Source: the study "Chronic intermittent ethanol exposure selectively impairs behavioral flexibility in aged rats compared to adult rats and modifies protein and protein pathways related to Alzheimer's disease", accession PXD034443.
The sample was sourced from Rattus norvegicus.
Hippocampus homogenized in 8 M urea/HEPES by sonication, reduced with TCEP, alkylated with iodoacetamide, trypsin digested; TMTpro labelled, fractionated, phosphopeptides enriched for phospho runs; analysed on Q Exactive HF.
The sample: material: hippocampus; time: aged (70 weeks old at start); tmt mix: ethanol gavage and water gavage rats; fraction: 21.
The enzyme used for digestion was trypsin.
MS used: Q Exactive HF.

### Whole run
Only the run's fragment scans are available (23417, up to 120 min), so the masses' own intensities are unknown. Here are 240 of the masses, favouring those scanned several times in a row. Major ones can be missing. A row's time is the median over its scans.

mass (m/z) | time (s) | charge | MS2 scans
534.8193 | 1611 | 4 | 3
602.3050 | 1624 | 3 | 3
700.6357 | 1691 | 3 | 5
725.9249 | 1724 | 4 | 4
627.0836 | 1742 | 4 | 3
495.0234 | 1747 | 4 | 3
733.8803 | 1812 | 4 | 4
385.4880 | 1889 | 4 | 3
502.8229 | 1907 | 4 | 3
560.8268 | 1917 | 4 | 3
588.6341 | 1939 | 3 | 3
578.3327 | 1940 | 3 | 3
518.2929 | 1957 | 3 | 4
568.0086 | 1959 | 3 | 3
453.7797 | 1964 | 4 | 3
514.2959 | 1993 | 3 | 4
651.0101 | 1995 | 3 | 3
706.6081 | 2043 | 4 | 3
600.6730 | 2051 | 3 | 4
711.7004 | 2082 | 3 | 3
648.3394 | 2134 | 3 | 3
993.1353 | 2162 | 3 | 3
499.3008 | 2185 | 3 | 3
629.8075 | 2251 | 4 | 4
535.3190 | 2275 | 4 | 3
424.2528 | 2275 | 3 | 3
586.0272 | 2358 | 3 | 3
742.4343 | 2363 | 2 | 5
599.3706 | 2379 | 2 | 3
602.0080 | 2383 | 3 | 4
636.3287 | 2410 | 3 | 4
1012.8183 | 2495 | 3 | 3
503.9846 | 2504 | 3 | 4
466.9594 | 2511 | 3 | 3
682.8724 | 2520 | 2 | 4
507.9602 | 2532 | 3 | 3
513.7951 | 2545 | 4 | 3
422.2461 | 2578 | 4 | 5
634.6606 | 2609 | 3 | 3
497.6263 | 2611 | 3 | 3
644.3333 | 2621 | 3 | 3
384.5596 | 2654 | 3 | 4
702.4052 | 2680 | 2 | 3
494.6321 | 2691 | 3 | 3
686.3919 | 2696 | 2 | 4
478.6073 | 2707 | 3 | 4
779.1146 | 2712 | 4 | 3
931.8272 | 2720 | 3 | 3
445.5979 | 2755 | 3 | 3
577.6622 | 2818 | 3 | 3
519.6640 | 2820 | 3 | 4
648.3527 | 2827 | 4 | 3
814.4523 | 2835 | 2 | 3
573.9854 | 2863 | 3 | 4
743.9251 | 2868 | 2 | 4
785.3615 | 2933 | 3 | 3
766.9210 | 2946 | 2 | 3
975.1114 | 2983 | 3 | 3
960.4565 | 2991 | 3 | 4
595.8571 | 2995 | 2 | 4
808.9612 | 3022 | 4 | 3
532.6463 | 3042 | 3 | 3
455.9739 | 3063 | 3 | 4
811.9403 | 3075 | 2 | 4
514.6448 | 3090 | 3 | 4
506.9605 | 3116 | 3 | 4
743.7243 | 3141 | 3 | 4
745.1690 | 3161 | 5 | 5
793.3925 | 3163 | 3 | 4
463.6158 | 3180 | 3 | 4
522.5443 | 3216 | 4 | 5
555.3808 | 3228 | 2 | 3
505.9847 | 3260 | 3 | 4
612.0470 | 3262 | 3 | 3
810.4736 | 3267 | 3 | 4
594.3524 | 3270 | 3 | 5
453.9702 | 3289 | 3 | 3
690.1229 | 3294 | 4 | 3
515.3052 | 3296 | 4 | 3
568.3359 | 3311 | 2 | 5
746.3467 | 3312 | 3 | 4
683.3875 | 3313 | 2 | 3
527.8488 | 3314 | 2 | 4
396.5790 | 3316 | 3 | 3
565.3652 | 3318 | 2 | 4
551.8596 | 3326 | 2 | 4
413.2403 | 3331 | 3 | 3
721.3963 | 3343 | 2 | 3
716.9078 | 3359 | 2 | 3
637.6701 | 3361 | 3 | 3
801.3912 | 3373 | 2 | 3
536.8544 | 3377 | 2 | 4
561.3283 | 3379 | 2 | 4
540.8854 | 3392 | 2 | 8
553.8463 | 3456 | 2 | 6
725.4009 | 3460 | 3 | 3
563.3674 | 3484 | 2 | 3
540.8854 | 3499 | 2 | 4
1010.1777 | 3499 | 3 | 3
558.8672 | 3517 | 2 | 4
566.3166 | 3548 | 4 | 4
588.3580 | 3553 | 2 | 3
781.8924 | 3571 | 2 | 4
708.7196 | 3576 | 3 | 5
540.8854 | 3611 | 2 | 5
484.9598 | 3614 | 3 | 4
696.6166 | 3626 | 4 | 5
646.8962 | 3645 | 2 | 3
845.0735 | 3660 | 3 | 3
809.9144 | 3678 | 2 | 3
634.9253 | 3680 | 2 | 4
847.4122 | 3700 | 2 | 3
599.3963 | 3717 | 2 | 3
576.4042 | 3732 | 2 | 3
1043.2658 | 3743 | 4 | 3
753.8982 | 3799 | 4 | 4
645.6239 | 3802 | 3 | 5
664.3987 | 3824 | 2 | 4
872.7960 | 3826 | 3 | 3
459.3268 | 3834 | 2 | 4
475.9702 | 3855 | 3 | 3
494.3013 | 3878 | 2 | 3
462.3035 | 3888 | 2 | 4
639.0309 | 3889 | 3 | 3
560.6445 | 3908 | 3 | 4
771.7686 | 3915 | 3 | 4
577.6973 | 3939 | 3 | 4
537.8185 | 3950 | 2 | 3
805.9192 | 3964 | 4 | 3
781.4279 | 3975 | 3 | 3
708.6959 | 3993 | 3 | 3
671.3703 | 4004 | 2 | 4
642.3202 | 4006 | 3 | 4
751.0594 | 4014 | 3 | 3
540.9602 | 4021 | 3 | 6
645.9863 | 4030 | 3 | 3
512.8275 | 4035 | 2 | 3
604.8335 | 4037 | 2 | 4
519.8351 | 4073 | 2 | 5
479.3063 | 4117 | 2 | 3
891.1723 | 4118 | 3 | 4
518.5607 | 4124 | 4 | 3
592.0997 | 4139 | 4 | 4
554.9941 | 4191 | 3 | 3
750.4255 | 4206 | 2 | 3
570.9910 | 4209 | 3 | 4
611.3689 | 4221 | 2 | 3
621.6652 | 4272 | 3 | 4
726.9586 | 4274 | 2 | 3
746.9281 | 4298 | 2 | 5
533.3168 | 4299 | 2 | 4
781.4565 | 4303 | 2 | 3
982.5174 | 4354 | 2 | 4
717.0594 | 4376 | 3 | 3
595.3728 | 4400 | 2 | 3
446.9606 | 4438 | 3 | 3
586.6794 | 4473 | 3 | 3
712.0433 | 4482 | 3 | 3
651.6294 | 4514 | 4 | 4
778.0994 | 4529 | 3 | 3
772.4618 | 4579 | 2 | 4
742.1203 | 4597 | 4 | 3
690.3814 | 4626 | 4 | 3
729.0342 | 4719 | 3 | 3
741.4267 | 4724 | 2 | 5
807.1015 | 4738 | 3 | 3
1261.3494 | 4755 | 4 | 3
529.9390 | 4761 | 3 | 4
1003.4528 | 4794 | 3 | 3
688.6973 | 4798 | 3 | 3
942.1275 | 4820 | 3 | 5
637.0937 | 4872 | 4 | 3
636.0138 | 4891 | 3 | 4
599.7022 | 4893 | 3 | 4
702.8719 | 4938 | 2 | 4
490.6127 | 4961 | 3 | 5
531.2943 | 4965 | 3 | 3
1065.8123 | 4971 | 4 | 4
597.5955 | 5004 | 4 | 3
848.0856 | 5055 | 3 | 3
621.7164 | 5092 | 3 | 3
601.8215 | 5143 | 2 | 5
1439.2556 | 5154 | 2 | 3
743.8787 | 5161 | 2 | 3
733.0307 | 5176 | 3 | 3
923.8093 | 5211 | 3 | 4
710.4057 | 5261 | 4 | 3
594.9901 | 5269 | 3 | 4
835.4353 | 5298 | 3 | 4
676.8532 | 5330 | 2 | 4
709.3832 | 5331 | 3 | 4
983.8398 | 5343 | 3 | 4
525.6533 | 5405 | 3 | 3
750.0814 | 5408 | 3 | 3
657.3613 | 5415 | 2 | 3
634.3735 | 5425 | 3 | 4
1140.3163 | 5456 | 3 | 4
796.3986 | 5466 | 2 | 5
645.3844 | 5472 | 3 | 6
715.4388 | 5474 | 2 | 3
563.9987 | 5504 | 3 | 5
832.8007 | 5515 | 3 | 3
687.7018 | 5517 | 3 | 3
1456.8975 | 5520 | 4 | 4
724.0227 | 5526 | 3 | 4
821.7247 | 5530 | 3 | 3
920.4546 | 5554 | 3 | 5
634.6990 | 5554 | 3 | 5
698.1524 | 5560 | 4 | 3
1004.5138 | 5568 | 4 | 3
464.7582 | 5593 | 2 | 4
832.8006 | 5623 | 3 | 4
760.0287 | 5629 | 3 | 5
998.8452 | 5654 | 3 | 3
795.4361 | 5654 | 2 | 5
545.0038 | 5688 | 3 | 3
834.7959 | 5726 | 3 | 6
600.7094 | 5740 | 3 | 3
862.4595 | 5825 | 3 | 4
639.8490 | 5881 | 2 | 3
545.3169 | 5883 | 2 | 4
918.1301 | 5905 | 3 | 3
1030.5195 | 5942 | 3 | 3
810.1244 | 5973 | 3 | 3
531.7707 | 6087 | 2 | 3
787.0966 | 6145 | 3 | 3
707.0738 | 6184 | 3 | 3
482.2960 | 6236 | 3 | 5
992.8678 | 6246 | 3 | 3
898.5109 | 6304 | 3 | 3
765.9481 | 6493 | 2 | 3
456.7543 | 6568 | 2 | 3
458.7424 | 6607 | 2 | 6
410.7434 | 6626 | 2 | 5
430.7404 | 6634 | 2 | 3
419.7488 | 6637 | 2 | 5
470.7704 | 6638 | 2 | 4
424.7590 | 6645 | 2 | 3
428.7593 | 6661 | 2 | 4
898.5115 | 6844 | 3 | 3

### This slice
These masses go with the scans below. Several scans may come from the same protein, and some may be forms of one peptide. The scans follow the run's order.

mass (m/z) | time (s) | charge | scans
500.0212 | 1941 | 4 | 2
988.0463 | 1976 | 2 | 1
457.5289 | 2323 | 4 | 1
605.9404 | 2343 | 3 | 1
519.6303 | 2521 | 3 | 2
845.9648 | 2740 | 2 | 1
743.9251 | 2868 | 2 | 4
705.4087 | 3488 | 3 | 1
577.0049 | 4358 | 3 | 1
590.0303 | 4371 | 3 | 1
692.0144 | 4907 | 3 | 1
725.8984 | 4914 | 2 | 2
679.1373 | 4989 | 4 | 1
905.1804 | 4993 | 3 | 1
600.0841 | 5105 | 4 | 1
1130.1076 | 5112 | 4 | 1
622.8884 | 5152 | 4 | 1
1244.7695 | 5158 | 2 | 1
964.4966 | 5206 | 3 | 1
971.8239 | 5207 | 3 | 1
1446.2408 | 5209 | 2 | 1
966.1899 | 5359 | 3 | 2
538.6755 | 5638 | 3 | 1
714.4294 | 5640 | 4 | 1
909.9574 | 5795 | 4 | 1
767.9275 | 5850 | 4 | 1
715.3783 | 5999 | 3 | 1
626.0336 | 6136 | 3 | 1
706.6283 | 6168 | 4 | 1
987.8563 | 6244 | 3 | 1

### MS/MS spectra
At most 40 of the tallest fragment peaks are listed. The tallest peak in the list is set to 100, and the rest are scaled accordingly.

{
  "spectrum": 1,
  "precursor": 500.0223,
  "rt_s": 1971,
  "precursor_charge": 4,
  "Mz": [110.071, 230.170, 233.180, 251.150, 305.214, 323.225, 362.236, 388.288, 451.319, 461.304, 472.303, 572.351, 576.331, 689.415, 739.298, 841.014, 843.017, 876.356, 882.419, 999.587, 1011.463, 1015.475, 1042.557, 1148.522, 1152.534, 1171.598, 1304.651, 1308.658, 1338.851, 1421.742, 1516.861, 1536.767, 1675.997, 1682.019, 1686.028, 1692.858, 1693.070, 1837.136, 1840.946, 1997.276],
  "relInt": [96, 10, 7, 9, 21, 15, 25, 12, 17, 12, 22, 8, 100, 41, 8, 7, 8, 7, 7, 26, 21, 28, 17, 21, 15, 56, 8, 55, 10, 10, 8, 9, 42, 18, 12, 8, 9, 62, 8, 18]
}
Sequence: (tmtpro)-GVDLHEQAQQNK(tmtpro) with a sodium ion in place of a proton (+21.982 Da); the site is not settled - good
Protein: small monomeric GTPase (Rab5b, F7F3T1)
Assignments:
451.319,y_1
1171.598,y_7
1308.658,y_8
1421.742,y_9
1536.767,y_10
362.236,b_1
461.304,b_2
576.331,b_3
689.415,b_4
1304.651,b_9
251.150,internal LH
110.071,immonium H
305.214,whole tag

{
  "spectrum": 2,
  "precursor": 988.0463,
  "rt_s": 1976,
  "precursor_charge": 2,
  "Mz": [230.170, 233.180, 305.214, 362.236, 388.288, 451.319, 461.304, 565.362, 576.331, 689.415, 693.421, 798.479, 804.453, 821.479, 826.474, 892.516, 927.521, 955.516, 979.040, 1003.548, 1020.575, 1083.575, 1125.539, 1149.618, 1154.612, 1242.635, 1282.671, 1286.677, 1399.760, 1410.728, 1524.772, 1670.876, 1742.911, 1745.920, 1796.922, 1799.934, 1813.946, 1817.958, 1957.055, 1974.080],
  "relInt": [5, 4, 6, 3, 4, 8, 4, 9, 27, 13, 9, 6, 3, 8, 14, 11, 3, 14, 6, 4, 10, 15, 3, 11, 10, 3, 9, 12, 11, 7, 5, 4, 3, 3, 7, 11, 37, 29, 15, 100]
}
Against scan 1, this peptide measures about 21.98 Da lighter. The peaks in common include scan 1's b_1, b_2, b_3, b_4 and y_1. Shifted by that mass: scan 1's b_9 to 1282.671, y_7 to 1149.618, y_8 to 1286.677, y_9 to 1399.760.
Sequence: (tmtpro)-GVDLHEQAQQNK(tmtpro) - firm
Protein: small monomeric GTPase (Rab5b, F7F3T1)
Assignments:
451.319,y_1
565.362,y_2
693.421,y_3
821.479,y_4
892.516,y_5
1020.575,y_6
1149.618,y_7
1286.677,y_8
1399.760,y_9
362.236,b_1
461.304,b_2
576.331,b_3
689.415,b_4
826.474,b_5
955.516,b_6
1083.575,b_7
1154.612,b_8
1282.671,b_9
1410.728,b_10
1524.772,b_11
804.453,y_4-17
1003.548,y_6-17
798.479,a_5
927.521,a_6
979.040,p-18^2
305.214,whole tag

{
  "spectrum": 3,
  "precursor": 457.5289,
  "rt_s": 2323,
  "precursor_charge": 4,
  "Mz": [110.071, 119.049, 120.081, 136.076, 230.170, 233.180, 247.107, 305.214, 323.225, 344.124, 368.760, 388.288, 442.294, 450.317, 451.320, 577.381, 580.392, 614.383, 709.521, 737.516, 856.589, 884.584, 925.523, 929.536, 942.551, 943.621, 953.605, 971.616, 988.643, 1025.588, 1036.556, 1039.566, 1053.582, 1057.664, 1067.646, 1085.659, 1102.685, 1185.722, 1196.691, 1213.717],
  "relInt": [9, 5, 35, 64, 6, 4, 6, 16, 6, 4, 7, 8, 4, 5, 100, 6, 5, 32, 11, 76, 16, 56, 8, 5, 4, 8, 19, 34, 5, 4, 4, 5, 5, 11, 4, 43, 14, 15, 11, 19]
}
Sequence: (tmtpro)-K(tmtpro)FSNQYK(tmtpro) - firm
Protein: Ras-related protein Rab-7a (Rab7a, P09527)
Assignments:
451.320,y_1
614.383,y_2
737.516,b_1
884.584,b_2
971.616,b_3
1085.659,b_4
1213.717,b_5
953.605,b_3-18
1067.646,b_4-18
1196.691,b_5-17
709.521,a_1
856.589,a_2
943.621,a_3
1057.664,a_4
1185.722,a_5
120.081,immonium F
136.076,immonium Y
305.214,whole tag

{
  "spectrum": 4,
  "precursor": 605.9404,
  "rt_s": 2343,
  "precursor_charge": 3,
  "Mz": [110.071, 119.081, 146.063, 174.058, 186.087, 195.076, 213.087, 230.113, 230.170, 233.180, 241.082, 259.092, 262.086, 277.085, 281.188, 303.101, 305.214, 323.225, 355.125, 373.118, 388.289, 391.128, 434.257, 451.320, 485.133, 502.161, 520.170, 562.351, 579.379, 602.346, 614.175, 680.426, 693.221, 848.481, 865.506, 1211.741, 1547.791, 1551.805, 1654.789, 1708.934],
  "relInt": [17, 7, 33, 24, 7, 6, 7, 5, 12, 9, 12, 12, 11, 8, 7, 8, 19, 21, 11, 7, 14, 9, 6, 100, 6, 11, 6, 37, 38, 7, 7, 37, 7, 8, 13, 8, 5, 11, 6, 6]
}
Sequence: (ac)-MEENM(ox)EEGQTQK(tmtpro) - firm
Protein: Neuronal membrane glycoprotein M6-a (Gpm6a, Q812E9)
Assignments:
451.320,y_1
579.379,y_2
680.426,y_3
865.506,y_5
174.058,b_1
303.101,b_2
693.221,b_5
562.351,y_2-17
848.481,y_5-17
146.063,a_1
186.087,internal GQ
230.113,internal QT
241.082,internal EE-18
259.092,internal EE
262.086,internal NM(ox)
277.085,internal M(ox)E
373.118,internal ENM(ox)-18
391.128,internal ENM(ox)
520.170,internal EENM(ox)
305.214,whole tag

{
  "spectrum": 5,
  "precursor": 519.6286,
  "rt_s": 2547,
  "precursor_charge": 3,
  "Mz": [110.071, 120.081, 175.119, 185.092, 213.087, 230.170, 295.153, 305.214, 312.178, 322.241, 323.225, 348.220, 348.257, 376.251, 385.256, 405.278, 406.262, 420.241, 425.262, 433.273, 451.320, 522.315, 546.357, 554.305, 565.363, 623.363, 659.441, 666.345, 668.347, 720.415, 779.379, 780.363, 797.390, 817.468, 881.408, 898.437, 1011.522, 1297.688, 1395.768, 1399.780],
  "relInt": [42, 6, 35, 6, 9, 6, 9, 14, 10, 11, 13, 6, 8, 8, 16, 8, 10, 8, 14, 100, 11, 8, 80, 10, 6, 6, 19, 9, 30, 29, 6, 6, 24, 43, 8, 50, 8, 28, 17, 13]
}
Sequence: (tmtpro)-QLLTENELHR - firm
Protein: Protein HEXIM1 (Hexim1, Q5M9G1)
Assignments:
175.119,y_1
312.178,y_2
425.262,y_3
554.305,y_4
668.347,y_5
797.390,y_6
898.437,y_7
1011.522,y_8
433.273,b_1
546.357,b_2
659.441,b_3
295.153,y_2-17
779.379,y_6-18
780.363,y_6-17
881.408,y_7-17
405.278,a_1
110.071,immonium H
305.214,whole tag

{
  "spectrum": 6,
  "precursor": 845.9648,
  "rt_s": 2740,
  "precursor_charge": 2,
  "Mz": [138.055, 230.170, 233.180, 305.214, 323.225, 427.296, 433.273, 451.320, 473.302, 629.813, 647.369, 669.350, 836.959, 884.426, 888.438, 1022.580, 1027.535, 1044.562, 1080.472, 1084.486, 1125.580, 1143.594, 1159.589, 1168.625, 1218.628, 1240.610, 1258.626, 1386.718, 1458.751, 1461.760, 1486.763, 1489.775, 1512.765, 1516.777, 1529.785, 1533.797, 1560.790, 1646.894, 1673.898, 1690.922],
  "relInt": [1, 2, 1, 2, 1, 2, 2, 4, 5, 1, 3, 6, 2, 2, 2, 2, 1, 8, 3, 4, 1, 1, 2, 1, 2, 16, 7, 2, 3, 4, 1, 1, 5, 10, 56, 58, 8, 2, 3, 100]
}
Sequence: (tmtpro)-QVDQLTNDK(tmtpro) and a sodium ion in place of a proton (+21.982 Da), position not fixed by the fragments - tentative
Protein: Vimentin (Vim, P31000), if the peptide is right
Assignments:
451.320,y_1
1044.562,y_6
1159.589,y_7
433.273,b_1
647.369,b_3
1240.610,b_8
1027.535,y_6-17
836.959,p-18^2
1690.922,p
305.214,whole tag

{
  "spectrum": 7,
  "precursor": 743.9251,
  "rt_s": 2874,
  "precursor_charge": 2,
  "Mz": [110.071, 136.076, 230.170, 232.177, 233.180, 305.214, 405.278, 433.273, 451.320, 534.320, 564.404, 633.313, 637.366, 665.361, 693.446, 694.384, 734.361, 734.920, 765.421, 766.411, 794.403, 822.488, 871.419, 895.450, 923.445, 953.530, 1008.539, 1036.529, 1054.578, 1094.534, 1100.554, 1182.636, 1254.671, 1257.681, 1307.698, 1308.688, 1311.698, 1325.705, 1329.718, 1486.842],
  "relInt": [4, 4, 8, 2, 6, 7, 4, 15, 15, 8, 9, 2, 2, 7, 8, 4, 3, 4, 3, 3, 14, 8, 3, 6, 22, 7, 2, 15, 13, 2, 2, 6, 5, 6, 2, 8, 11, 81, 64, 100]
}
Sequence: (tmtpro)-QTMEELK(tmtpro) - firm
Protein: Hepatocyte growth factor-regulated tyrosine kinase substrate (Hgs, Q9JJ50)
Assignments:
451.320,y_1
564.404,y_2
693.446,y_3
822.488,y_4
953.530,y_5
1054.578,y_6
433.273,b_1
534.320,b_2
665.361,b_3
794.403,b_4
923.445,b_5
1036.529,b_6
405.278,a_1
637.366,a_3
766.411,a_4
895.450,a_5
1008.539,a_6
734.920,p-18^2
1486.842,p
305.214,whole tag

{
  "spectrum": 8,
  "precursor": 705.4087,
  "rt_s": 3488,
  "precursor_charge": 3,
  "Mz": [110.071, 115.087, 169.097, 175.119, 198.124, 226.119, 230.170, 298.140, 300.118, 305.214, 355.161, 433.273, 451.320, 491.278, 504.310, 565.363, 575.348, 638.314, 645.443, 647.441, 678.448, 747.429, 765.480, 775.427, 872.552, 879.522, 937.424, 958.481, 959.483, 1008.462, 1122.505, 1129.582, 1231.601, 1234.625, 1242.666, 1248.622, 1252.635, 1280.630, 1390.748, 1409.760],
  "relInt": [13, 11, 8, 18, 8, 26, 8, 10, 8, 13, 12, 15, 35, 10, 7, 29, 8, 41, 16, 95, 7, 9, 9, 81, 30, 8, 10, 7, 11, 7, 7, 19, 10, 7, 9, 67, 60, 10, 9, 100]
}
Sequence: (tmtpro)-AQAEAPAEGLPQPVK(tmtpro) - firm
Protein: Nucleolar protein 6 (Nol6, A0A0G2QC27)
Assignments:
451.320,y_1
647.441,y_3
872.552,y_5
504.310,b_2
575.348,b_3
775.427,b_5
1129.582,b_9
1242.666,b_10
747.429,a_5
298.140,internal EAP
355.161,internal PAEG
305.214,whole tag

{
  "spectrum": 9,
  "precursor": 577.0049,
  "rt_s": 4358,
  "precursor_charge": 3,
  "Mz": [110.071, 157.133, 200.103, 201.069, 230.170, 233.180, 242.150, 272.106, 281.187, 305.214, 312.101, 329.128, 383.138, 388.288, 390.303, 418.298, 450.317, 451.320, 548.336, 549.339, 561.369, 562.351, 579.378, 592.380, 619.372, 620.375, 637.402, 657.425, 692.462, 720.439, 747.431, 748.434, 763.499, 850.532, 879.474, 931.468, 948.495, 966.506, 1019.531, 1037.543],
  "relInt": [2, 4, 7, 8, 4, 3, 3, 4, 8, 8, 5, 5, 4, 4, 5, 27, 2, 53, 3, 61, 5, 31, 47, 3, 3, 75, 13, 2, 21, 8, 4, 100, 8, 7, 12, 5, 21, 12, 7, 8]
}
Sequence: (tmtpro)-IMAQMSALQK(tmtpro) - firm
Protein: E3 ubiquitin-protein ligase (Ubr1, D5MTG9)
Assignments:
451.320,y_1
579.378,y_2
692.462,y_3
763.499,y_4
850.532,y_5
418.298,b_1
549.339,b_2
620.375,b_3
748.434,b_4
879.474,b_5
966.506,b_6
1037.543,b_7
561.369,y_2-18
562.351,y_2-17
948.495,b_6-18
1019.531,b_7-18
390.303,a_1
592.380,a_3
720.439,a_4
200.103,internal AQ
242.150,internal LQ
305.214,whole tag

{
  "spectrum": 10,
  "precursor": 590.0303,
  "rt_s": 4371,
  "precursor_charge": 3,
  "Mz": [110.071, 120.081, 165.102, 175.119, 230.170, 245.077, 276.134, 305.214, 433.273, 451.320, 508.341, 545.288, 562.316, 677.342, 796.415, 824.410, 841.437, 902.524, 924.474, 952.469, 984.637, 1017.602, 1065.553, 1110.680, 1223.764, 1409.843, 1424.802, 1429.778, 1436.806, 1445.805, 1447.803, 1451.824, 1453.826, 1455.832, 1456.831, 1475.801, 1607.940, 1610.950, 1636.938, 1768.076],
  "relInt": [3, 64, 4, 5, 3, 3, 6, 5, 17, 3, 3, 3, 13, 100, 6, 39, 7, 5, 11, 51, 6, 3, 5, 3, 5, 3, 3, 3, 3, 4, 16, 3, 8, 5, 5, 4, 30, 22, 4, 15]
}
Sequence: (tmtpro)-EK(tmtpro)PFLWLAR - fair
Protein: GTP-binding nuclear protein Ran (Ran, P62828), if the peptide is right
Assignments:
175.119,y_1
902.524,y_7
1110.680,b_4
1223.764,b_5
1409.843,b_6
1768.076,p
120.081,immonium F
305.214,whole tag

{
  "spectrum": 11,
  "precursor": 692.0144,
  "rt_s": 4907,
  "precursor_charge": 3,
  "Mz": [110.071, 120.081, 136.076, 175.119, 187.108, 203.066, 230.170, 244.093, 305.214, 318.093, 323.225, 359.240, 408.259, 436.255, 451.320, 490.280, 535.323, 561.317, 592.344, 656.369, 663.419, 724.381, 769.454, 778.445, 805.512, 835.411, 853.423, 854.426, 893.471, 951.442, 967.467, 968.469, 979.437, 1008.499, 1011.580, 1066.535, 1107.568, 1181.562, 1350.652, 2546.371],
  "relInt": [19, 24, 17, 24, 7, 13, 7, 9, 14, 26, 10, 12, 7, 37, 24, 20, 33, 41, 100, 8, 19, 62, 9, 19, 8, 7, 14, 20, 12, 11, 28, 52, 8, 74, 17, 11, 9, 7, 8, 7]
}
Sequence: (tmtpro)-MVGVSDDVNEYAMALR - firm
Protein: E3 ubiquitin-protein ligase RNF123 (Rnf123, D3ZXK7)
Assignments:
175.119,y_1
359.240,y_3
490.280,y_4
561.317,y_5
724.381,y_6
853.423,y_7
967.467,y_8
1066.535,y_9
1181.562,y_10
436.255,b_1
535.323,b_2
592.344,b_3
778.445,b_5
893.471,b_6
1008.499,b_7
1107.568,b_8
1350.652,b_10
835.411,y_7-18
408.259,a_1
187.108,internal VS
203.066,internal SD
244.093,internal NE
318.093,internal SDD
136.076,immonium Y
305.214,whole tag

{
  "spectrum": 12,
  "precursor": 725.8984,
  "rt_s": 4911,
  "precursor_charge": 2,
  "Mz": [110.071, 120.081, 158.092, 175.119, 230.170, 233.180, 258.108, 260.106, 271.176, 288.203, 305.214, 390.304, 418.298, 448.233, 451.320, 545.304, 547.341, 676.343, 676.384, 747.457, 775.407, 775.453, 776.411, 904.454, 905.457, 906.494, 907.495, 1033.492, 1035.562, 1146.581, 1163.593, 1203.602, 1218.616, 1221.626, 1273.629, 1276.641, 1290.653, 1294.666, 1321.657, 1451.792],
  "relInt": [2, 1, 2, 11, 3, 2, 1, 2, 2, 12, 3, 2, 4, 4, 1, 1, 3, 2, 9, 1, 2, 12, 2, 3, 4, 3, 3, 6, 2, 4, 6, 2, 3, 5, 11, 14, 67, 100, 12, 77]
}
Sequence: (tmtpro)-LEEVMQELR - firm
Protein: Coronin (Coro1b, G3V940)
Assignments:
175.119,y_1
288.203,y_2
545.304,y_4
676.343,y_5
775.407,y_6
904.454,y_7
1033.492,y_8
418.298,b_1
547.341,b_2
676.384,b_3
775.453,b_4
906.494,b_5
1163.593,b_7
158.092,y_1-17
271.176,y_2-17
390.304,a_1
747.457,a_4
305.214,whole tag
907.495,b_5 13C

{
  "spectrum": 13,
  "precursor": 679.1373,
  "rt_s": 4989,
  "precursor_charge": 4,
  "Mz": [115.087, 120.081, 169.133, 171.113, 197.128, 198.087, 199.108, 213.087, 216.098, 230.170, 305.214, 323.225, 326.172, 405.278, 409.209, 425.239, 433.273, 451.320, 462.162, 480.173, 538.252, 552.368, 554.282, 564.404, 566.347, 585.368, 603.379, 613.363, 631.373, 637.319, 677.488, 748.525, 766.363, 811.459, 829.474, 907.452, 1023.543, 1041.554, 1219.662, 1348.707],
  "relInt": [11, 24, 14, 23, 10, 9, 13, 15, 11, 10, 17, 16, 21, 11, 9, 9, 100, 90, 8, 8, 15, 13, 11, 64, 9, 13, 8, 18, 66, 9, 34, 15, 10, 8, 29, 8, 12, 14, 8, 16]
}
Sequence: (tmtpro)-QPTPTPDPVEVEVGNTALLK(tmtpro) - good
Protein: Cell surface glycoprotein MUC18 (Mcam, Q9EPF2)
Assignments:
451.320,y_1
564.404,y_2
677.488,y_3
748.525,y_4
433.273,b_1
631.373,b_3
829.474,b_5
1041.554,b_7
613.363,b_3-18
811.459,b_5-18
1023.543,b_7-18
1219.662,b_9-18
1348.707,b_10-18
405.278,a_1
603.379,a_3
169.133,internal PV-28
171.113,internal PT-28
197.128,internal PV
198.087,internal NT-18
199.108,internal PT
213.087,internal PD
216.098,internal NT
326.172,internal PVE
409.209,internal PDPV
425.239,internal PVEV
538.252,internal PDPVE
554.282,internal PVEVE
637.319,internal PDPVEV
305.214,whole tag

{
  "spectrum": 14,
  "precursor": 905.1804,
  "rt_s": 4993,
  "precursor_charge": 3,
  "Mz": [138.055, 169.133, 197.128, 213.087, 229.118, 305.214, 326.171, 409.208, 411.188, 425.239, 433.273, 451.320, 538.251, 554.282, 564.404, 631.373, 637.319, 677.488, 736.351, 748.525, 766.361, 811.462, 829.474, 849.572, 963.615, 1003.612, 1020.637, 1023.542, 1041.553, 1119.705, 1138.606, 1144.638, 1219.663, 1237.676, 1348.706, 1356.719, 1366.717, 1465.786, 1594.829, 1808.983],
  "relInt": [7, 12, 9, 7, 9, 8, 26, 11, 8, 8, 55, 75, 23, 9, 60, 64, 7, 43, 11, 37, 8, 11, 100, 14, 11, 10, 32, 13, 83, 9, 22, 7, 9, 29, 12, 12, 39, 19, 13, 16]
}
Same neutral mass as scan 13, at another charge and at about the same time. Recurring here: scan 13's b_1, b_3, b_5, b_7, y_1, y_2, y_3 and y_4.
Sequence: (tmtpro)-QPTPTPDPVEVEVGNTALLK(tmtpro) - firm
Protein: Cell surface glycoprotein MUC18 (Mcam, Q9EPF2)
Assignments:
451.320,y_1
564.404,y_2
677.488,y_3
748.525,y_4
849.572,y_5
963.615,y_6
1020.637,y_7
1119.705,y_8
433.273,b_1
631.373,b_3
829.474,b_5
1041.553,b_7
1138.606,b_8
1237.676,b_9
1366.717,b_10
1465.786,b_11
1594.829,b_12
1003.612,y_7-17
811.462,b_5-18
1023.542,b_7-18
1219.663,b_9-18
1348.706,b_10-18
169.133,internal PV-28
197.128,internal PV
213.087,internal PD
229.118,internal VE
326.171,internal PVE
409.208,internal PDPV
411.188,internal PTPD
425.239,internal PVEV
538.251,internal PDPVE
554.282,internal PVEVE
637.319,internal PDPVEV
305.214,whole tag

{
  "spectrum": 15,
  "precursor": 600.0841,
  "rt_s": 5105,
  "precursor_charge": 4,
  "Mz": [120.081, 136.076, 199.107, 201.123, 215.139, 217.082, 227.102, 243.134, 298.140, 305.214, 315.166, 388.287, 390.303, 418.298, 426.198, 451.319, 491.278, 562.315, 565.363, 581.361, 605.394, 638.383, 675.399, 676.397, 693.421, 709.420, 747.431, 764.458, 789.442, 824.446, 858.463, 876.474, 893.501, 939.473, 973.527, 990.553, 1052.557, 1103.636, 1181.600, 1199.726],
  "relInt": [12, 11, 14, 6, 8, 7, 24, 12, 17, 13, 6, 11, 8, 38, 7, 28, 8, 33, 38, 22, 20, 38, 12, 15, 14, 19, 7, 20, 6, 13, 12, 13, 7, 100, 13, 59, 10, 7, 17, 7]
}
Sequence: (tmtpro)-IYGADDIELLPEAQNK(tmtpro) - firm
Protein: C-1-tetrahydrofolate synthase, cytoplasmic (Mthfd1, P27653)
Assignments:
451.319,y_1
565.363,y_2
693.421,y_3
764.458,y_4
893.501,y_5
990.553,y_6
1103.636,y_7
418.298,b_1
581.361,b_2
638.383,b_3
709.420,b_4
824.446,b_5
939.473,b_6
1052.557,b_7
1181.600,b_8
676.397,y_3-17
747.431,y_4-17
876.474,y_5-17
973.527,y_6-17
390.303,a_1
199.107,internal PE-28
215.139,internal IE-28
227.102,internal PE
243.134,internal IE
298.140,internal PEA
426.198,internal PEAQ
136.076,immonium Y
305.214,whole tag

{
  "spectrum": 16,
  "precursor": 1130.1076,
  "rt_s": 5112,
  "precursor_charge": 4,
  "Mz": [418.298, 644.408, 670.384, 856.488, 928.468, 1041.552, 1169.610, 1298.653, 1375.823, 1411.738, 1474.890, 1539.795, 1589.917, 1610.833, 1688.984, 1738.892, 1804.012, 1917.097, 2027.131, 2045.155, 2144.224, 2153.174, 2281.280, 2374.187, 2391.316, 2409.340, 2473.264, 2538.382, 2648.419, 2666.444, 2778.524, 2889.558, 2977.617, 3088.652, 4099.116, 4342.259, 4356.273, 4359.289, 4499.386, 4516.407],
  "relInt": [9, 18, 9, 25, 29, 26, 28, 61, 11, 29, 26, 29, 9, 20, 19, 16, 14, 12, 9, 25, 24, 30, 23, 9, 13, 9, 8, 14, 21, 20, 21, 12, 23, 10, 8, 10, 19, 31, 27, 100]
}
Sequence: (tmtpro)-LHDEEIQELQAQIQEQHVQIDVDVSK(tmtpro)PDLTAALR - firm
Protein: Vimentin (Vim, P31000)
Assignments:
644.408,y_6
856.488,y_8
1375.823,y_10
1474.890,y_11
1589.917,y_12
1688.984,y_13
1804.012,y_14
1917.097,y_15
2045.155,y_16
2144.224,y_17
2281.280,y_18
2409.340,y_19
2538.382,y_20
2666.444,y_21
418.298,b_1
670.384,b_3
928.468,b_5
1041.552,b_6
1169.610,b_7
1298.653,b_8
1411.738,b_9
1539.795,b_10
1610.833,b_11
1738.892,b_12
2374.187,b_17
2473.264,b_18
2027.131,y_16-18
2391.316,y_19-18
2648.419,y_21-18
2889.558,y_23-18
3088.652,y_25-18

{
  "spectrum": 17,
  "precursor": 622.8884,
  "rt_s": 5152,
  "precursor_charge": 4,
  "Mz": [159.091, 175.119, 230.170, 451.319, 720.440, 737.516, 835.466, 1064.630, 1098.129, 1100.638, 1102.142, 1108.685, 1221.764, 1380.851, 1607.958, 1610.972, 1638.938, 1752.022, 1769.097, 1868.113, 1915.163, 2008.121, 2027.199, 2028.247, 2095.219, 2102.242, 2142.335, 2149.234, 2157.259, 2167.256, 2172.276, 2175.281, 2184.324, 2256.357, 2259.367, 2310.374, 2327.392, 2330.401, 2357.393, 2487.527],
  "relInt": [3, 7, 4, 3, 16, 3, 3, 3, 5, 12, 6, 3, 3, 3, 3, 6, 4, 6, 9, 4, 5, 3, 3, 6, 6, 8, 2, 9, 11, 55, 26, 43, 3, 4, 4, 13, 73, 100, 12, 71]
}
Sequence: (tmtpro)-K(tmtpro)IEEIK(tmtpro)DFLLTAR - good
Protein: Large ribosomal subunit protein eL38 (Rpl38, P63174)
Assignments:
175.119,y_1
720.440,y_6
835.466,y_7
1380.851,y_9
1638.938,y_11
1752.022,y_12
737.516,b_1
1108.685,b_4
1221.764,b_5
1769.097,b_7
2142.335,b_10

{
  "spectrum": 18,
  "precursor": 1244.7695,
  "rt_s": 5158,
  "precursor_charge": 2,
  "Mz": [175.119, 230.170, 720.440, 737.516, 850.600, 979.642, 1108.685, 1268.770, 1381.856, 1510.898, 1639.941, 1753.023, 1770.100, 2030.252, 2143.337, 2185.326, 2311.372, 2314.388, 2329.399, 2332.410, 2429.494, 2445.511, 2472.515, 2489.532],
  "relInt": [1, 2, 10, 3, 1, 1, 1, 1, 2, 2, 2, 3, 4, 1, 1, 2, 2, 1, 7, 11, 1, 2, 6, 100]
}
The same neutral mass as scan 17, at another charge and at about the same time. Shared peaks include scan 17's b_1, b_4, y_1 and y_6.
Sequence: (tmtpro)-K(tmtpro)IEEIK(tmtpro)DFLLTAR - good
Protein: Large ribosomal subunit protein eL38 (Rpl38, P63174)
Assignments:
175.119,y_1
720.440,y_6
737.516,b_1
850.600,b_2
979.642,b_3
1108.685,b_4

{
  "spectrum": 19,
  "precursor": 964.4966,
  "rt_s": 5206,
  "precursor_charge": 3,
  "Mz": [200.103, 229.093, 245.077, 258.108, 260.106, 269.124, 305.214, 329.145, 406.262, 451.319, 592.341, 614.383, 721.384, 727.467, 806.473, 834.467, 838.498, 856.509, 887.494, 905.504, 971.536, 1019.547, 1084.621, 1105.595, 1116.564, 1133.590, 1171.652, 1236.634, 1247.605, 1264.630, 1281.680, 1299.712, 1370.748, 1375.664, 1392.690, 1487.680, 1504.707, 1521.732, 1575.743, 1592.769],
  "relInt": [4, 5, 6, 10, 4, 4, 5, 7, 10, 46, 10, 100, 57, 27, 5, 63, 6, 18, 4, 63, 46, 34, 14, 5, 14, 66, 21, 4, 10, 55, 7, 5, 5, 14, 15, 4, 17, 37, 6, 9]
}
Sequence: (tmtpro)-TWELANNMQEAQSIDEIYK(tmtpro) - firm
Protein: COP9 signalosome complex subunit 5 (Cops5, F7EUU4)
Assignments:
451.319,y_1
614.383,y_2
727.467,y_3
856.509,y_4
971.536,y_5
1084.621,y_6
1171.652,y_7
1299.712,y_8
1370.748,y_9
406.262,b_1
592.341,b_2
721.384,b_3
834.467,b_4
905.504,b_5
1019.547,b_6
1133.590,b_7
1264.630,b_8
1392.690,b_9
1521.732,b_10
1592.769,b_11
838.498,y_4-18
887.494,b_5-18
1116.564,b_7-17
1247.605,b_8-17
1375.664,b_9-17
1504.707,b_10-17
1575.743,b_11-17
806.473,a_4
1105.595,a_7
1236.634,a_8
200.103,internal AQ
229.093,internal NN
245.077,internal DE
258.108,internal QE
260.106,internal MQ
329.145,internal QEA
305.214,whole tag

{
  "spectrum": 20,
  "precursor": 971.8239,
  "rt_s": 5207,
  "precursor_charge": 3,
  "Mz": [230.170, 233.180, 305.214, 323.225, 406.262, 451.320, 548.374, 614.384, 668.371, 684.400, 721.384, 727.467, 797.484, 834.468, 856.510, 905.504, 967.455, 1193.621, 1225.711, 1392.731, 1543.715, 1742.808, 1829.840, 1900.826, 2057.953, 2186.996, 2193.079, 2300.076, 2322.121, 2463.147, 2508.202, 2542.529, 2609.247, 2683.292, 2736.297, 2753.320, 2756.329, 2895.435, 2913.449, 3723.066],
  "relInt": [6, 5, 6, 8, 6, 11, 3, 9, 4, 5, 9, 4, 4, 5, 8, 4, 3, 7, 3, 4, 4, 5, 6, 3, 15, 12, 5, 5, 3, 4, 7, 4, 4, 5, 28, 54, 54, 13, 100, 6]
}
Compared with scan 19, the neutral mass is about 21.98 Da heavier. Recurring here: scan 19's b_1, b_3, b_4, b_5, y_1, y_2, y_3 and y_4. Shifted by that mass: scan 19's b_10 to 1543.715.
Sequence: (tmtpro)-TWELANNMQEAQSIDEIYK(tmtpro), carrying a sodium ion in place of a proton (+21.982 Da) at an undetermined site - good
Protein: COP9 signalosome complex subunit 5 (Cops5, F7EUU4)
Assignments:
451.320,y_1
614.384,y_2
727.467,y_3
856.510,y_4
2193.079,y_16
2322.121,y_17
2508.202,y_18
406.262,b_1
721.384,b_3
834.468,b_4
905.504,b_5
1543.715,b_10
1742.808,b_12
1829.840,b_13
2057.953,b_15
2186.996,b_16
2300.076,b_17
2463.147,b_18
2913.449,p
305.214,whole tag

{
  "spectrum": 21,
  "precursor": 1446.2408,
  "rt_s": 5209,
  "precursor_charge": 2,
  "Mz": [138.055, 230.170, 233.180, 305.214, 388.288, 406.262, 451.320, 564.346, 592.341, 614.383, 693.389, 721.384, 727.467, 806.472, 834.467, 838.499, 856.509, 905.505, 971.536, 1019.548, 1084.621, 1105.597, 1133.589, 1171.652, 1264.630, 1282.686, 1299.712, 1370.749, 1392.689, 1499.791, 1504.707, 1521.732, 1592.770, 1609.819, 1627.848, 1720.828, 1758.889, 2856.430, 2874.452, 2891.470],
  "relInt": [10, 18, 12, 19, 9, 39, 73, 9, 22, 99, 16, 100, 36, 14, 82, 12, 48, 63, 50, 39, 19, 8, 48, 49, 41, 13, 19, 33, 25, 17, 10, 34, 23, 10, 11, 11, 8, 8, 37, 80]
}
Same neutral mass as scan 19, at another charge and at about the same time. Shared peaks include that scan's y_2, y_3, y_4, y_5, y_6, y_7, y_8 and y_9.
Sequence: (tmtpro)-TWELANNMQEAQSIDEIYK(tmtpro) - firm
Protein: COP9 signalosome complex subunit 5 (Cops5, F7EUU4)
Assignments:
451.320,y_1
614.383,y_2
727.467,y_3
856.509,y_4
971.536,y_5
1084.621,y_6
1171.652,y_7
1299.712,y_8
1370.749,y_9
1499.791,y_10
1627.848,y_11
1758.889,y_12
406.262,b_1
592.341,b_2
721.384,b_3
834.467,b_4
905.505,b_5
1019.548,b_6
1133.589,b_7
1264.630,b_8
1392.689,b_9
1521.732,b_10
1592.770,b_11
1720.828,b_12
838.499,y_4-18
1282.686,y_8-17
1504.707,b_10-17
564.346,a_2
693.389,a_3
806.472,a_4
1105.597,a_7
2891.470,p
305.214,whole tag

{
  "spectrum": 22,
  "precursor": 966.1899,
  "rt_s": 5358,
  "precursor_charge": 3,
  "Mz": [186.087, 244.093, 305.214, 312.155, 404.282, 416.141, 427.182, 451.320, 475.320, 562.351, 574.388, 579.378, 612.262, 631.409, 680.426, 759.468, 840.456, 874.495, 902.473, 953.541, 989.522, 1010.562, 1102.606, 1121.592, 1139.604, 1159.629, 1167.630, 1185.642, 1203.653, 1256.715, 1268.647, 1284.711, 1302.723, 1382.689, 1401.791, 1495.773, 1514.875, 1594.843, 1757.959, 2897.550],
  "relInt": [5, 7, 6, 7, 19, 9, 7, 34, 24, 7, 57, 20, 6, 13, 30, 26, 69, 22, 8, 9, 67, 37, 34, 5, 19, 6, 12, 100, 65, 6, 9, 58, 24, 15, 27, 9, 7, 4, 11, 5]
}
Sequence: (tmtpro)-VAVGQDDLTVVLNEEGIC(cam)TQK(tmtpro) - firm
Protein: VPS39 subunit of HOPS complex (Vps39, A0A0G2KA50)
Assignments:
451.320,y_1
579.378,y_2
680.426,y_3
840.456,y_4
953.541,y_5
1010.562,y_6
1139.604,y_7
1268.647,y_8
1382.689,y_9
1495.773,y_10
1594.843,y_11
404.282,b_1
475.320,b_2
574.388,b_3
631.409,b_4
759.468,b_5
874.495,b_6
989.522,b_7
1102.606,b_8
1203.653,b_9
1302.723,b_10
1401.791,b_11
1514.875,b_12
1757.959,b_14
562.351,y_2-17
1121.592,y_7-18
1185.642,b_9-18
1284.711,b_10-18
186.087,internal GQ
244.093,internal QD
416.141,internal GQDD
305.214,whole tag

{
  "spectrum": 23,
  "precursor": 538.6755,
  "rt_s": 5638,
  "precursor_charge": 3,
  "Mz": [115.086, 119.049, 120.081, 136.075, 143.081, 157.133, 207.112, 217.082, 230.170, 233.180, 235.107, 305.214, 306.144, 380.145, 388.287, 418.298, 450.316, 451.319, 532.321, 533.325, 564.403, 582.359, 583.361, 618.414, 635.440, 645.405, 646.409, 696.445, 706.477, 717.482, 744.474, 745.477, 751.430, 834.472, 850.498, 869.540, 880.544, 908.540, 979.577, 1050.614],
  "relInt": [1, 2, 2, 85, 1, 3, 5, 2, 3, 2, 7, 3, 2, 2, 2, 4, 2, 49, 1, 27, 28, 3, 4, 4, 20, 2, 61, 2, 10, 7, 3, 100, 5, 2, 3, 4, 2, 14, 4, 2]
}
Sequence: (tmtpro)-LDLVYAALK(tmtpro) - firm
Protein: Rho family-interacting cell polarization regulator 1 (Ripor1, Q4FZU8)
Assignments:
451.319,y_1
564.403,y_2
635.440,y_3
706.477,y_4
869.540,y_5
418.298,b_1
533.325,b_2
646.409,b_3
745.477,b_4
908.540,b_5
979.577,b_6
1050.614,b_7
618.414,a_3
717.482,a_4
880.544,a_5
115.086,internal AA-28
143.081,internal AA
207.112,internal YA-28
235.107,internal YA
306.144,internal YAA
136.075,immonium Y
305.214,whole tag

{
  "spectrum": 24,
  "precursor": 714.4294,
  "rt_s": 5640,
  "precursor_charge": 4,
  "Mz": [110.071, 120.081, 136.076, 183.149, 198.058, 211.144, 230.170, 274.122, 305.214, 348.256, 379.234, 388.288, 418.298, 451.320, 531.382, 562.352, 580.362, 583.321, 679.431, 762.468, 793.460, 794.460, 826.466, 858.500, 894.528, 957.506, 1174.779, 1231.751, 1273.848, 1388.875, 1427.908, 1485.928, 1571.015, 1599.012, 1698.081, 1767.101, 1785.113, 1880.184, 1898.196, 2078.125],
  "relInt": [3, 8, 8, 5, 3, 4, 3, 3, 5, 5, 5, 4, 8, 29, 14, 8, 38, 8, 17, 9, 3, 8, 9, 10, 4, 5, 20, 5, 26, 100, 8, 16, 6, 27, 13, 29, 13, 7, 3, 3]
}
Sequence: (tmtpro)-ILPNK(tmtpro)VDPLVSLMM(ox)VEK(tmtpro) - good
Protein: 26S proteasome regulatory subunit 8 (Psmc5, P62198)
Assignments:
451.320,y_1
580.362,y_2
679.431,y_3
826.466,y_4
957.506,y_5
418.298,b_1
531.382,b_2
1174.779,b_5
1273.848,b_6
1388.875,b_7
1485.928,b_8
1599.012,b_9
1698.081,b_10
1785.113,b_11
1898.196,b_12
562.352,y_2-18
762.468,y_4-64
1767.101,b_11-18
1880.184,b_12-18
1571.015,a_9
183.149,internal LP-28
211.144,internal LP
858.500,internal PNK(tmtpro)VD
305.214,whole tag

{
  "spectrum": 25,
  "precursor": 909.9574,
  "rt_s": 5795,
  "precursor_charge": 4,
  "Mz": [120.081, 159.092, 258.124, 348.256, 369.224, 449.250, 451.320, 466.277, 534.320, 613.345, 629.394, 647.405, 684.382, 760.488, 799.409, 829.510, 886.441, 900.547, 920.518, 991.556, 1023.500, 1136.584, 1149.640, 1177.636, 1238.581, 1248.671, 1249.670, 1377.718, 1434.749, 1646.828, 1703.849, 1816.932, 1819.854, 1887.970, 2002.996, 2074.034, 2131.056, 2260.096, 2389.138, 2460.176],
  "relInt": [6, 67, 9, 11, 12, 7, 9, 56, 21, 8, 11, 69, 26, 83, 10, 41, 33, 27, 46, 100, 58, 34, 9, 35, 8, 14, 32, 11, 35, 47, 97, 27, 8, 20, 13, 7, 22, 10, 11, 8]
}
Sequence: (tmtpro)-GATLIC(cam)AWAEEGADALGPDGQLLHSDAFPPPR - firm
Protein: Ketohexokinase (Khk, Q02974)
Assignments:
369.224,y_3
466.277,y_4
613.345,y_5
684.382,y_6
799.409,y_7
886.441,y_8
1023.500,y_9
1136.584,y_10
1249.670,y_11
1434.749,y_13
1646.828,y_15
1703.849,y_16
1816.932,y_17
1887.970,y_18
2002.996,y_19
2074.034,y_20
2131.056,y_21
2389.138,y_23
2460.176,y_24
534.320,b_3
647.405,b_4
760.488,b_5
920.518,b_6
991.556,b_7
1177.636,b_8
1248.671,b_9
1377.718,b_10
2260.096,b_20
449.250,y_4-17
629.394,b_4-18
1149.640,a_8
258.124,internal AW
120.081,immonium F
159.092,immonium W

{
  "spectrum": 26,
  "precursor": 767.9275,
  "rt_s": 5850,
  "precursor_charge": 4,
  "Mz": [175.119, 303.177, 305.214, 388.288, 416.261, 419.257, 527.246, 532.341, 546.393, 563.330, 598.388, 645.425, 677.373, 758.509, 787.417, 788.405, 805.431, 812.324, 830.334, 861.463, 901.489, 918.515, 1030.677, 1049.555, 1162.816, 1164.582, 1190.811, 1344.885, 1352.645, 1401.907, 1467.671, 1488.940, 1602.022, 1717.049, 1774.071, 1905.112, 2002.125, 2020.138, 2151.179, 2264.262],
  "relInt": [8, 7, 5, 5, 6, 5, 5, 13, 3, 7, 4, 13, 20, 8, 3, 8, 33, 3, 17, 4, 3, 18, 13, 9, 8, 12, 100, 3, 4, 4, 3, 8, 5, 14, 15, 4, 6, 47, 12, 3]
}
Sequence: (tmtpro)-NLILK(tmtpro)PGGSLDGMDMLQNFLQR - firm
Protein: Neurolysin, mitochondrial (Nln, P42676)
Assignments:
175.119,y_1
303.177,y_2
416.261,y_3
563.330,y_4
677.373,y_5
805.431,y_6
918.515,y_7
1049.555,y_8
1164.582,y_9
1352.645,y_11
1467.671,y_12
419.257,b_1
532.341,b_2
645.425,b_3
758.509,b_4
1190.811,b_5
1344.885,b_7
1401.907,b_8
1488.940,b_9
1602.022,b_10
1717.049,b_11
1774.071,b_12
1905.112,b_13
2020.138,b_14
2151.179,b_15
2264.262,b_16
788.405,y_6-17
901.489,y_7-17
2002.125,b_14-18
1162.816,a_5
527.246,internal PGGSLD
546.393,internal LK(tmtpro)
305.214,whole tag

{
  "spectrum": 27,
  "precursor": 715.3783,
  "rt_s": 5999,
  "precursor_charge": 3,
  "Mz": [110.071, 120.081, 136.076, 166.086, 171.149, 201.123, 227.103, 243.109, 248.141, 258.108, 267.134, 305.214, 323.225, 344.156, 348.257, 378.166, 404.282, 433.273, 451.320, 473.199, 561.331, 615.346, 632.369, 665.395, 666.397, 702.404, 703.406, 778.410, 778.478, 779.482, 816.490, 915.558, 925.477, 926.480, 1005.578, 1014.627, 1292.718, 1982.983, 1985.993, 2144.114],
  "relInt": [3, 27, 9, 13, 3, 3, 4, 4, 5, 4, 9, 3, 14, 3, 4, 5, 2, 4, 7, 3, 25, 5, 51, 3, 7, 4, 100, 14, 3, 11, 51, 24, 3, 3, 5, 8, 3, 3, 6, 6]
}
Sequence: (tmtpro)-GAQAAIVVYDITNQETF - firm
Protein: small monomeric GTPase (Rab5b, F7F3T1)
Assignments:
166.086,y_1
267.134,y_2
433.273,b_2
561.331,b_3
632.369,b_4
703.406,b_5
816.490,b_6
915.558,b_7
1014.627,b_8
1292.718,b_10
378.166,y_3-18
615.346,b_4-17
2144.114,p
243.109,internal NQ
258.108,internal QE
344.156,internal TNQ
473.199,internal TNQE
120.081,immonium F
136.076,immonium Y
305.214,whole tag

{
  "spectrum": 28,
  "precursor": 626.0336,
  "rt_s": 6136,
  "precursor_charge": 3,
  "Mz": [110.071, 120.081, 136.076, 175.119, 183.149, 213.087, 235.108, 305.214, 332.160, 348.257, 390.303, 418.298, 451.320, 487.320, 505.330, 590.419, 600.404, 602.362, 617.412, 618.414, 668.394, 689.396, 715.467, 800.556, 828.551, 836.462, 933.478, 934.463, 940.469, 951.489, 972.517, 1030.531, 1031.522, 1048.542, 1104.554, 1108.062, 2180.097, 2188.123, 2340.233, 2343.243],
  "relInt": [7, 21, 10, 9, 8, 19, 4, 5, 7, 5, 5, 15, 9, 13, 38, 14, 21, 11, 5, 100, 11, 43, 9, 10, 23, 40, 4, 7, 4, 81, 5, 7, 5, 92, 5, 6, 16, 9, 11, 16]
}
Sequence: (tmtpro)-ISLPLPN(deam)FSSLNLR - firm
Protein: Vimentin (Vim, P31000)
Assignments:
175.119,y_1
602.362,y_5
689.396,y_6
836.462,y_7
951.489,y_8
1048.542,y_9
418.298,b_1
505.330,b_2
618.414,b_3
715.467,b_4
828.551,b_5
933.478,y_8-18
934.463,y_8-17
1030.531,y_9-18
1031.522,y_9-17
487.320,b_2-18
600.404,b_3-18
390.303,a_1
590.419,a_3
800.556,a_5
213.087,internal PN(deam)
235.108,internal FS
120.081,immonium F
305.214,whole tag

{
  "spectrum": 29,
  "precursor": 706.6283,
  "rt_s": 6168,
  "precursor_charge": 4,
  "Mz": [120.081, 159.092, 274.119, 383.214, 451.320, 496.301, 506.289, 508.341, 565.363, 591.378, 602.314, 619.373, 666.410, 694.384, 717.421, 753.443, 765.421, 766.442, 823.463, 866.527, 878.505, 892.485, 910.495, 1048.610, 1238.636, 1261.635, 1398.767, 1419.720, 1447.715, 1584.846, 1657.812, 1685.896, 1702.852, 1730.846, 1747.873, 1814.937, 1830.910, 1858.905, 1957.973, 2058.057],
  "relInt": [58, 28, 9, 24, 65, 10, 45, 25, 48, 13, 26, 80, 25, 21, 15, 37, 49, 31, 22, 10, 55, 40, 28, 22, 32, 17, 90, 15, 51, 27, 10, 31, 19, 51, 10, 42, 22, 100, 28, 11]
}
Sequence: (tmtpro)-NSLFGSVETWPWQVLSTGGK(tmtpro) with a sodium ion in place of a proton (+21.982 Da) (unlocalised) - good
Protein: Heme-binding protein 1 (Hebp1, A0A9K3Y6Z3)
Assignments:
451.320,y_1
508.341,y_2
565.363,y_3
666.410,y_4
753.443,y_5
866.527,y_6
1814.937,y_13
2058.057,y_16
506.289,b_2
619.373,b_3
766.442,b_4
823.463,b_5
910.495,b_6
1261.635,b_9
1447.715,b_10
1730.846,b_12
1858.905,b_13
1957.973,b_14
892.485,b_6-18
591.378,a_3
1419.720,a_10
1702.852,a_12
1830.910,a_13
120.081,immonium F
159.092,immonium W

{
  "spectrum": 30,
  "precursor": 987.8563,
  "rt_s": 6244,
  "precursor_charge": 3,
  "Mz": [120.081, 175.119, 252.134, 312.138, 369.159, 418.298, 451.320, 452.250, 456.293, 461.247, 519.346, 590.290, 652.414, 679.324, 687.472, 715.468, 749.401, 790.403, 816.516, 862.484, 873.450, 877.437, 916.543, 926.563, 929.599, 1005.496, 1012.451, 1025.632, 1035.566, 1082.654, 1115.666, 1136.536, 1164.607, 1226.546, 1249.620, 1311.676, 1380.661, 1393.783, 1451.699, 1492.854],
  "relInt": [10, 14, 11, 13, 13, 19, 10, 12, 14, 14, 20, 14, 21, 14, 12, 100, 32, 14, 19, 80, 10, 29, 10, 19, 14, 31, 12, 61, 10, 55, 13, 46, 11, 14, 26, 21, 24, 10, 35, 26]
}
Sequence: (tmtpro)-ITPVPGGVGPMTVAMLMQSTVESAQR - firm
Protein: C-1-tetrahydrofolate synthase, cytoplasmic (Mthfd1, P27653)
Assignments:
175.119,y_1
461.247,y_4
590.290,y_5
790.403,y_7
877.437,y_8
1005.496,y_9
1136.536,y_10
1249.620,y_11
1380.661,y_12
1451.699,y_13
418.298,b_1
519.346,b_2
715.468,b_4
926.563,b_7
1025.632,b_8
1082.654,b_9
1393.783,b_12-18
1492.854,b_13-18
687.472,a_4

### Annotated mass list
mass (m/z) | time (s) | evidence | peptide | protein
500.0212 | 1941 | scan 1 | (tmtpro)-GVDLHEQAQQNK(tmtpro) with a sodium ion in place of a proton (+21.982 Da) (unlocalised) | Rab5b
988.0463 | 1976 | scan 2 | (tmtpro)-GVDLHEQAQQNK(tmtpro) | Rab5b
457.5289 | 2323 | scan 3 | (tmtpro)-K(tmtpro)FSNQYK(tmtpro) | Rab7a
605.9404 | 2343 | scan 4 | (ac)-MEENM(ox)EEGQTQK(tmtpro) | Gpm6a
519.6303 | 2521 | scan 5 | (tmtpro)-QLLTENELHR | Hexim1
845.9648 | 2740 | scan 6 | (tmtpro)-QVDQLTNDK(tmtpro), carrying a sodium ion in place of a proton (+21.982 Da) at an undetermined site (only a guess) | Vim, if the peptide is right
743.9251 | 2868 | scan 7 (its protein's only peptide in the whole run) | (tmtpro)-QTMEELK(tmtpro) | Hgs (rests on one peptide)
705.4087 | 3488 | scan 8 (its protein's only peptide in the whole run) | (tmtpro)-AQAEAPAEGLPQPVK(tmtpro) | Nol6 (rests on one peptide)
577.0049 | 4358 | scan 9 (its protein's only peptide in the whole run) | (tmtpro)-IMAQMSALQK(tmtpro) | Ubr1 (rests on one peptide)
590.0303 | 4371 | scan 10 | (tmtpro)-EK(tmtpro)PFLWLAR (uncertain) | Ran, if the peptide is right
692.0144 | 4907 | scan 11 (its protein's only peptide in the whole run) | (tmtpro)-MVGVSDDVNEYAMALR | Rnf123 (rests on one peptide)
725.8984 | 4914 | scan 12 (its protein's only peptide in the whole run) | (tmtpro)-LEEVMQELR | Coro1b (rests on one peptide)
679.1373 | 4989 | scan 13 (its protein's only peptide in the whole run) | (tmtpro)-QPTPTPDPVEVEVGNTALLK(tmtpro) | Mcam (rests on one peptide)
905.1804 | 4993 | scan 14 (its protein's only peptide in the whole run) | (tmtpro)-QPTPTPDPVEVEVGNTALLK(tmtpro) | Mcam (rests on one peptide)
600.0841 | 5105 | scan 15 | (tmtpro)-IYGADDIELLPEAQNK(tmtpro) | Mthfd1
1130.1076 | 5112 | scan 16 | (tmtpro)-LHDEEIQELQAQIQEQHVQIDVDVSK(tmtpro)PDLTAALR | Vim
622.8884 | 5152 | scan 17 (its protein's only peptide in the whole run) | (tmtpro)-K(tmtpro)IEEIK(tmtpro)DFLLTAR | Rpl38 (rests on one peptide)
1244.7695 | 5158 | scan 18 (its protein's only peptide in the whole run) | (tmtpro)-K(tmtpro)IEEIK(tmtpro)DFLLTAR | Rpl38 (rests on one peptide)
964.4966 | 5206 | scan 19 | (tmtpro)-TWELANNMQEAQSIDEIYK(tmtpro) | Cops5
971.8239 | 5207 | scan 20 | (tmtpro)-TWELANNMQEAQSIDEIYK(tmtpro) and a sodium ion in place of a proton (+21.982 Da), position not fixed by the fragments | Cops5
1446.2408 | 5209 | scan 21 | (tmtpro)-TWELANNMQEAQSIDEIYK(tmtpro) | Cops5
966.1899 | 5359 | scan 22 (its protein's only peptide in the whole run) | (tmtpro)-VAVGQDDLTVVLNEEGIC(cam)TQK(tmtpro) | Vps39 (rests on one peptide)
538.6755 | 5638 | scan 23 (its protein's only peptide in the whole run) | (tmtpro)-LDLVYAALK(tmtpro) | Ripor1 (rests on one peptide)
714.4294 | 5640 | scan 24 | (tmtpro)-ILPNK(tmtpro)VDPLVSLMM(ox)VEK(tmtpro) | Psmc5
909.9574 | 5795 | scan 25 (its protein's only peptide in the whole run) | (tmtpro)-GATLIC(cam)AWAEEGADALGPDGQLLHSDAFPPPR | Khk (rests on one peptide)
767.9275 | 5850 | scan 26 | (tmtpro)-NLILK(tmtpro)PGGSLDGMDMLQNFLQR | Nln
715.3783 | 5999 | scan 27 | (tmtpro)-GAQAAIVVYDITNQETF | Rab5b
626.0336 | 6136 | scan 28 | (tmtpro)-ISLPLPN(deam)FSSLNLR | Vim
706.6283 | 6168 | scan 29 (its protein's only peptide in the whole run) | (tmtpro)-NSLFGSVETWPWQVLSTGGK(tmtpro) and a sodium ion in place of a proton (+21.982 Da), position not fixed by the fragments | Hebp1 (rests on one peptide)
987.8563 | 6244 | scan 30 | (tmtpro)-ITPVPGGVGPMTVAMLMQSTVESAQR | Mthfd1

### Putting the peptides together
- Scans 1, 2 and 27: 2 peptides of small monomeric GTPase (Rab5b, F7F3T1). These scans cover residues 92-108 and 198-209 of its 215 residues.
- Scans 15 and 30: 2 peptides of C-1-tetrahydrofolate synthase, cytoplasmic (Mthfd1, P27653). These scans cover residues 268-293 and 833-848 of its 935 residues.
- Scans 16 and 28: 2 peptides of Vimentin (Vim, P31000). These scans cover residues 237-270 and 411-424 of its 466 residues. Scan 6 may belong here too.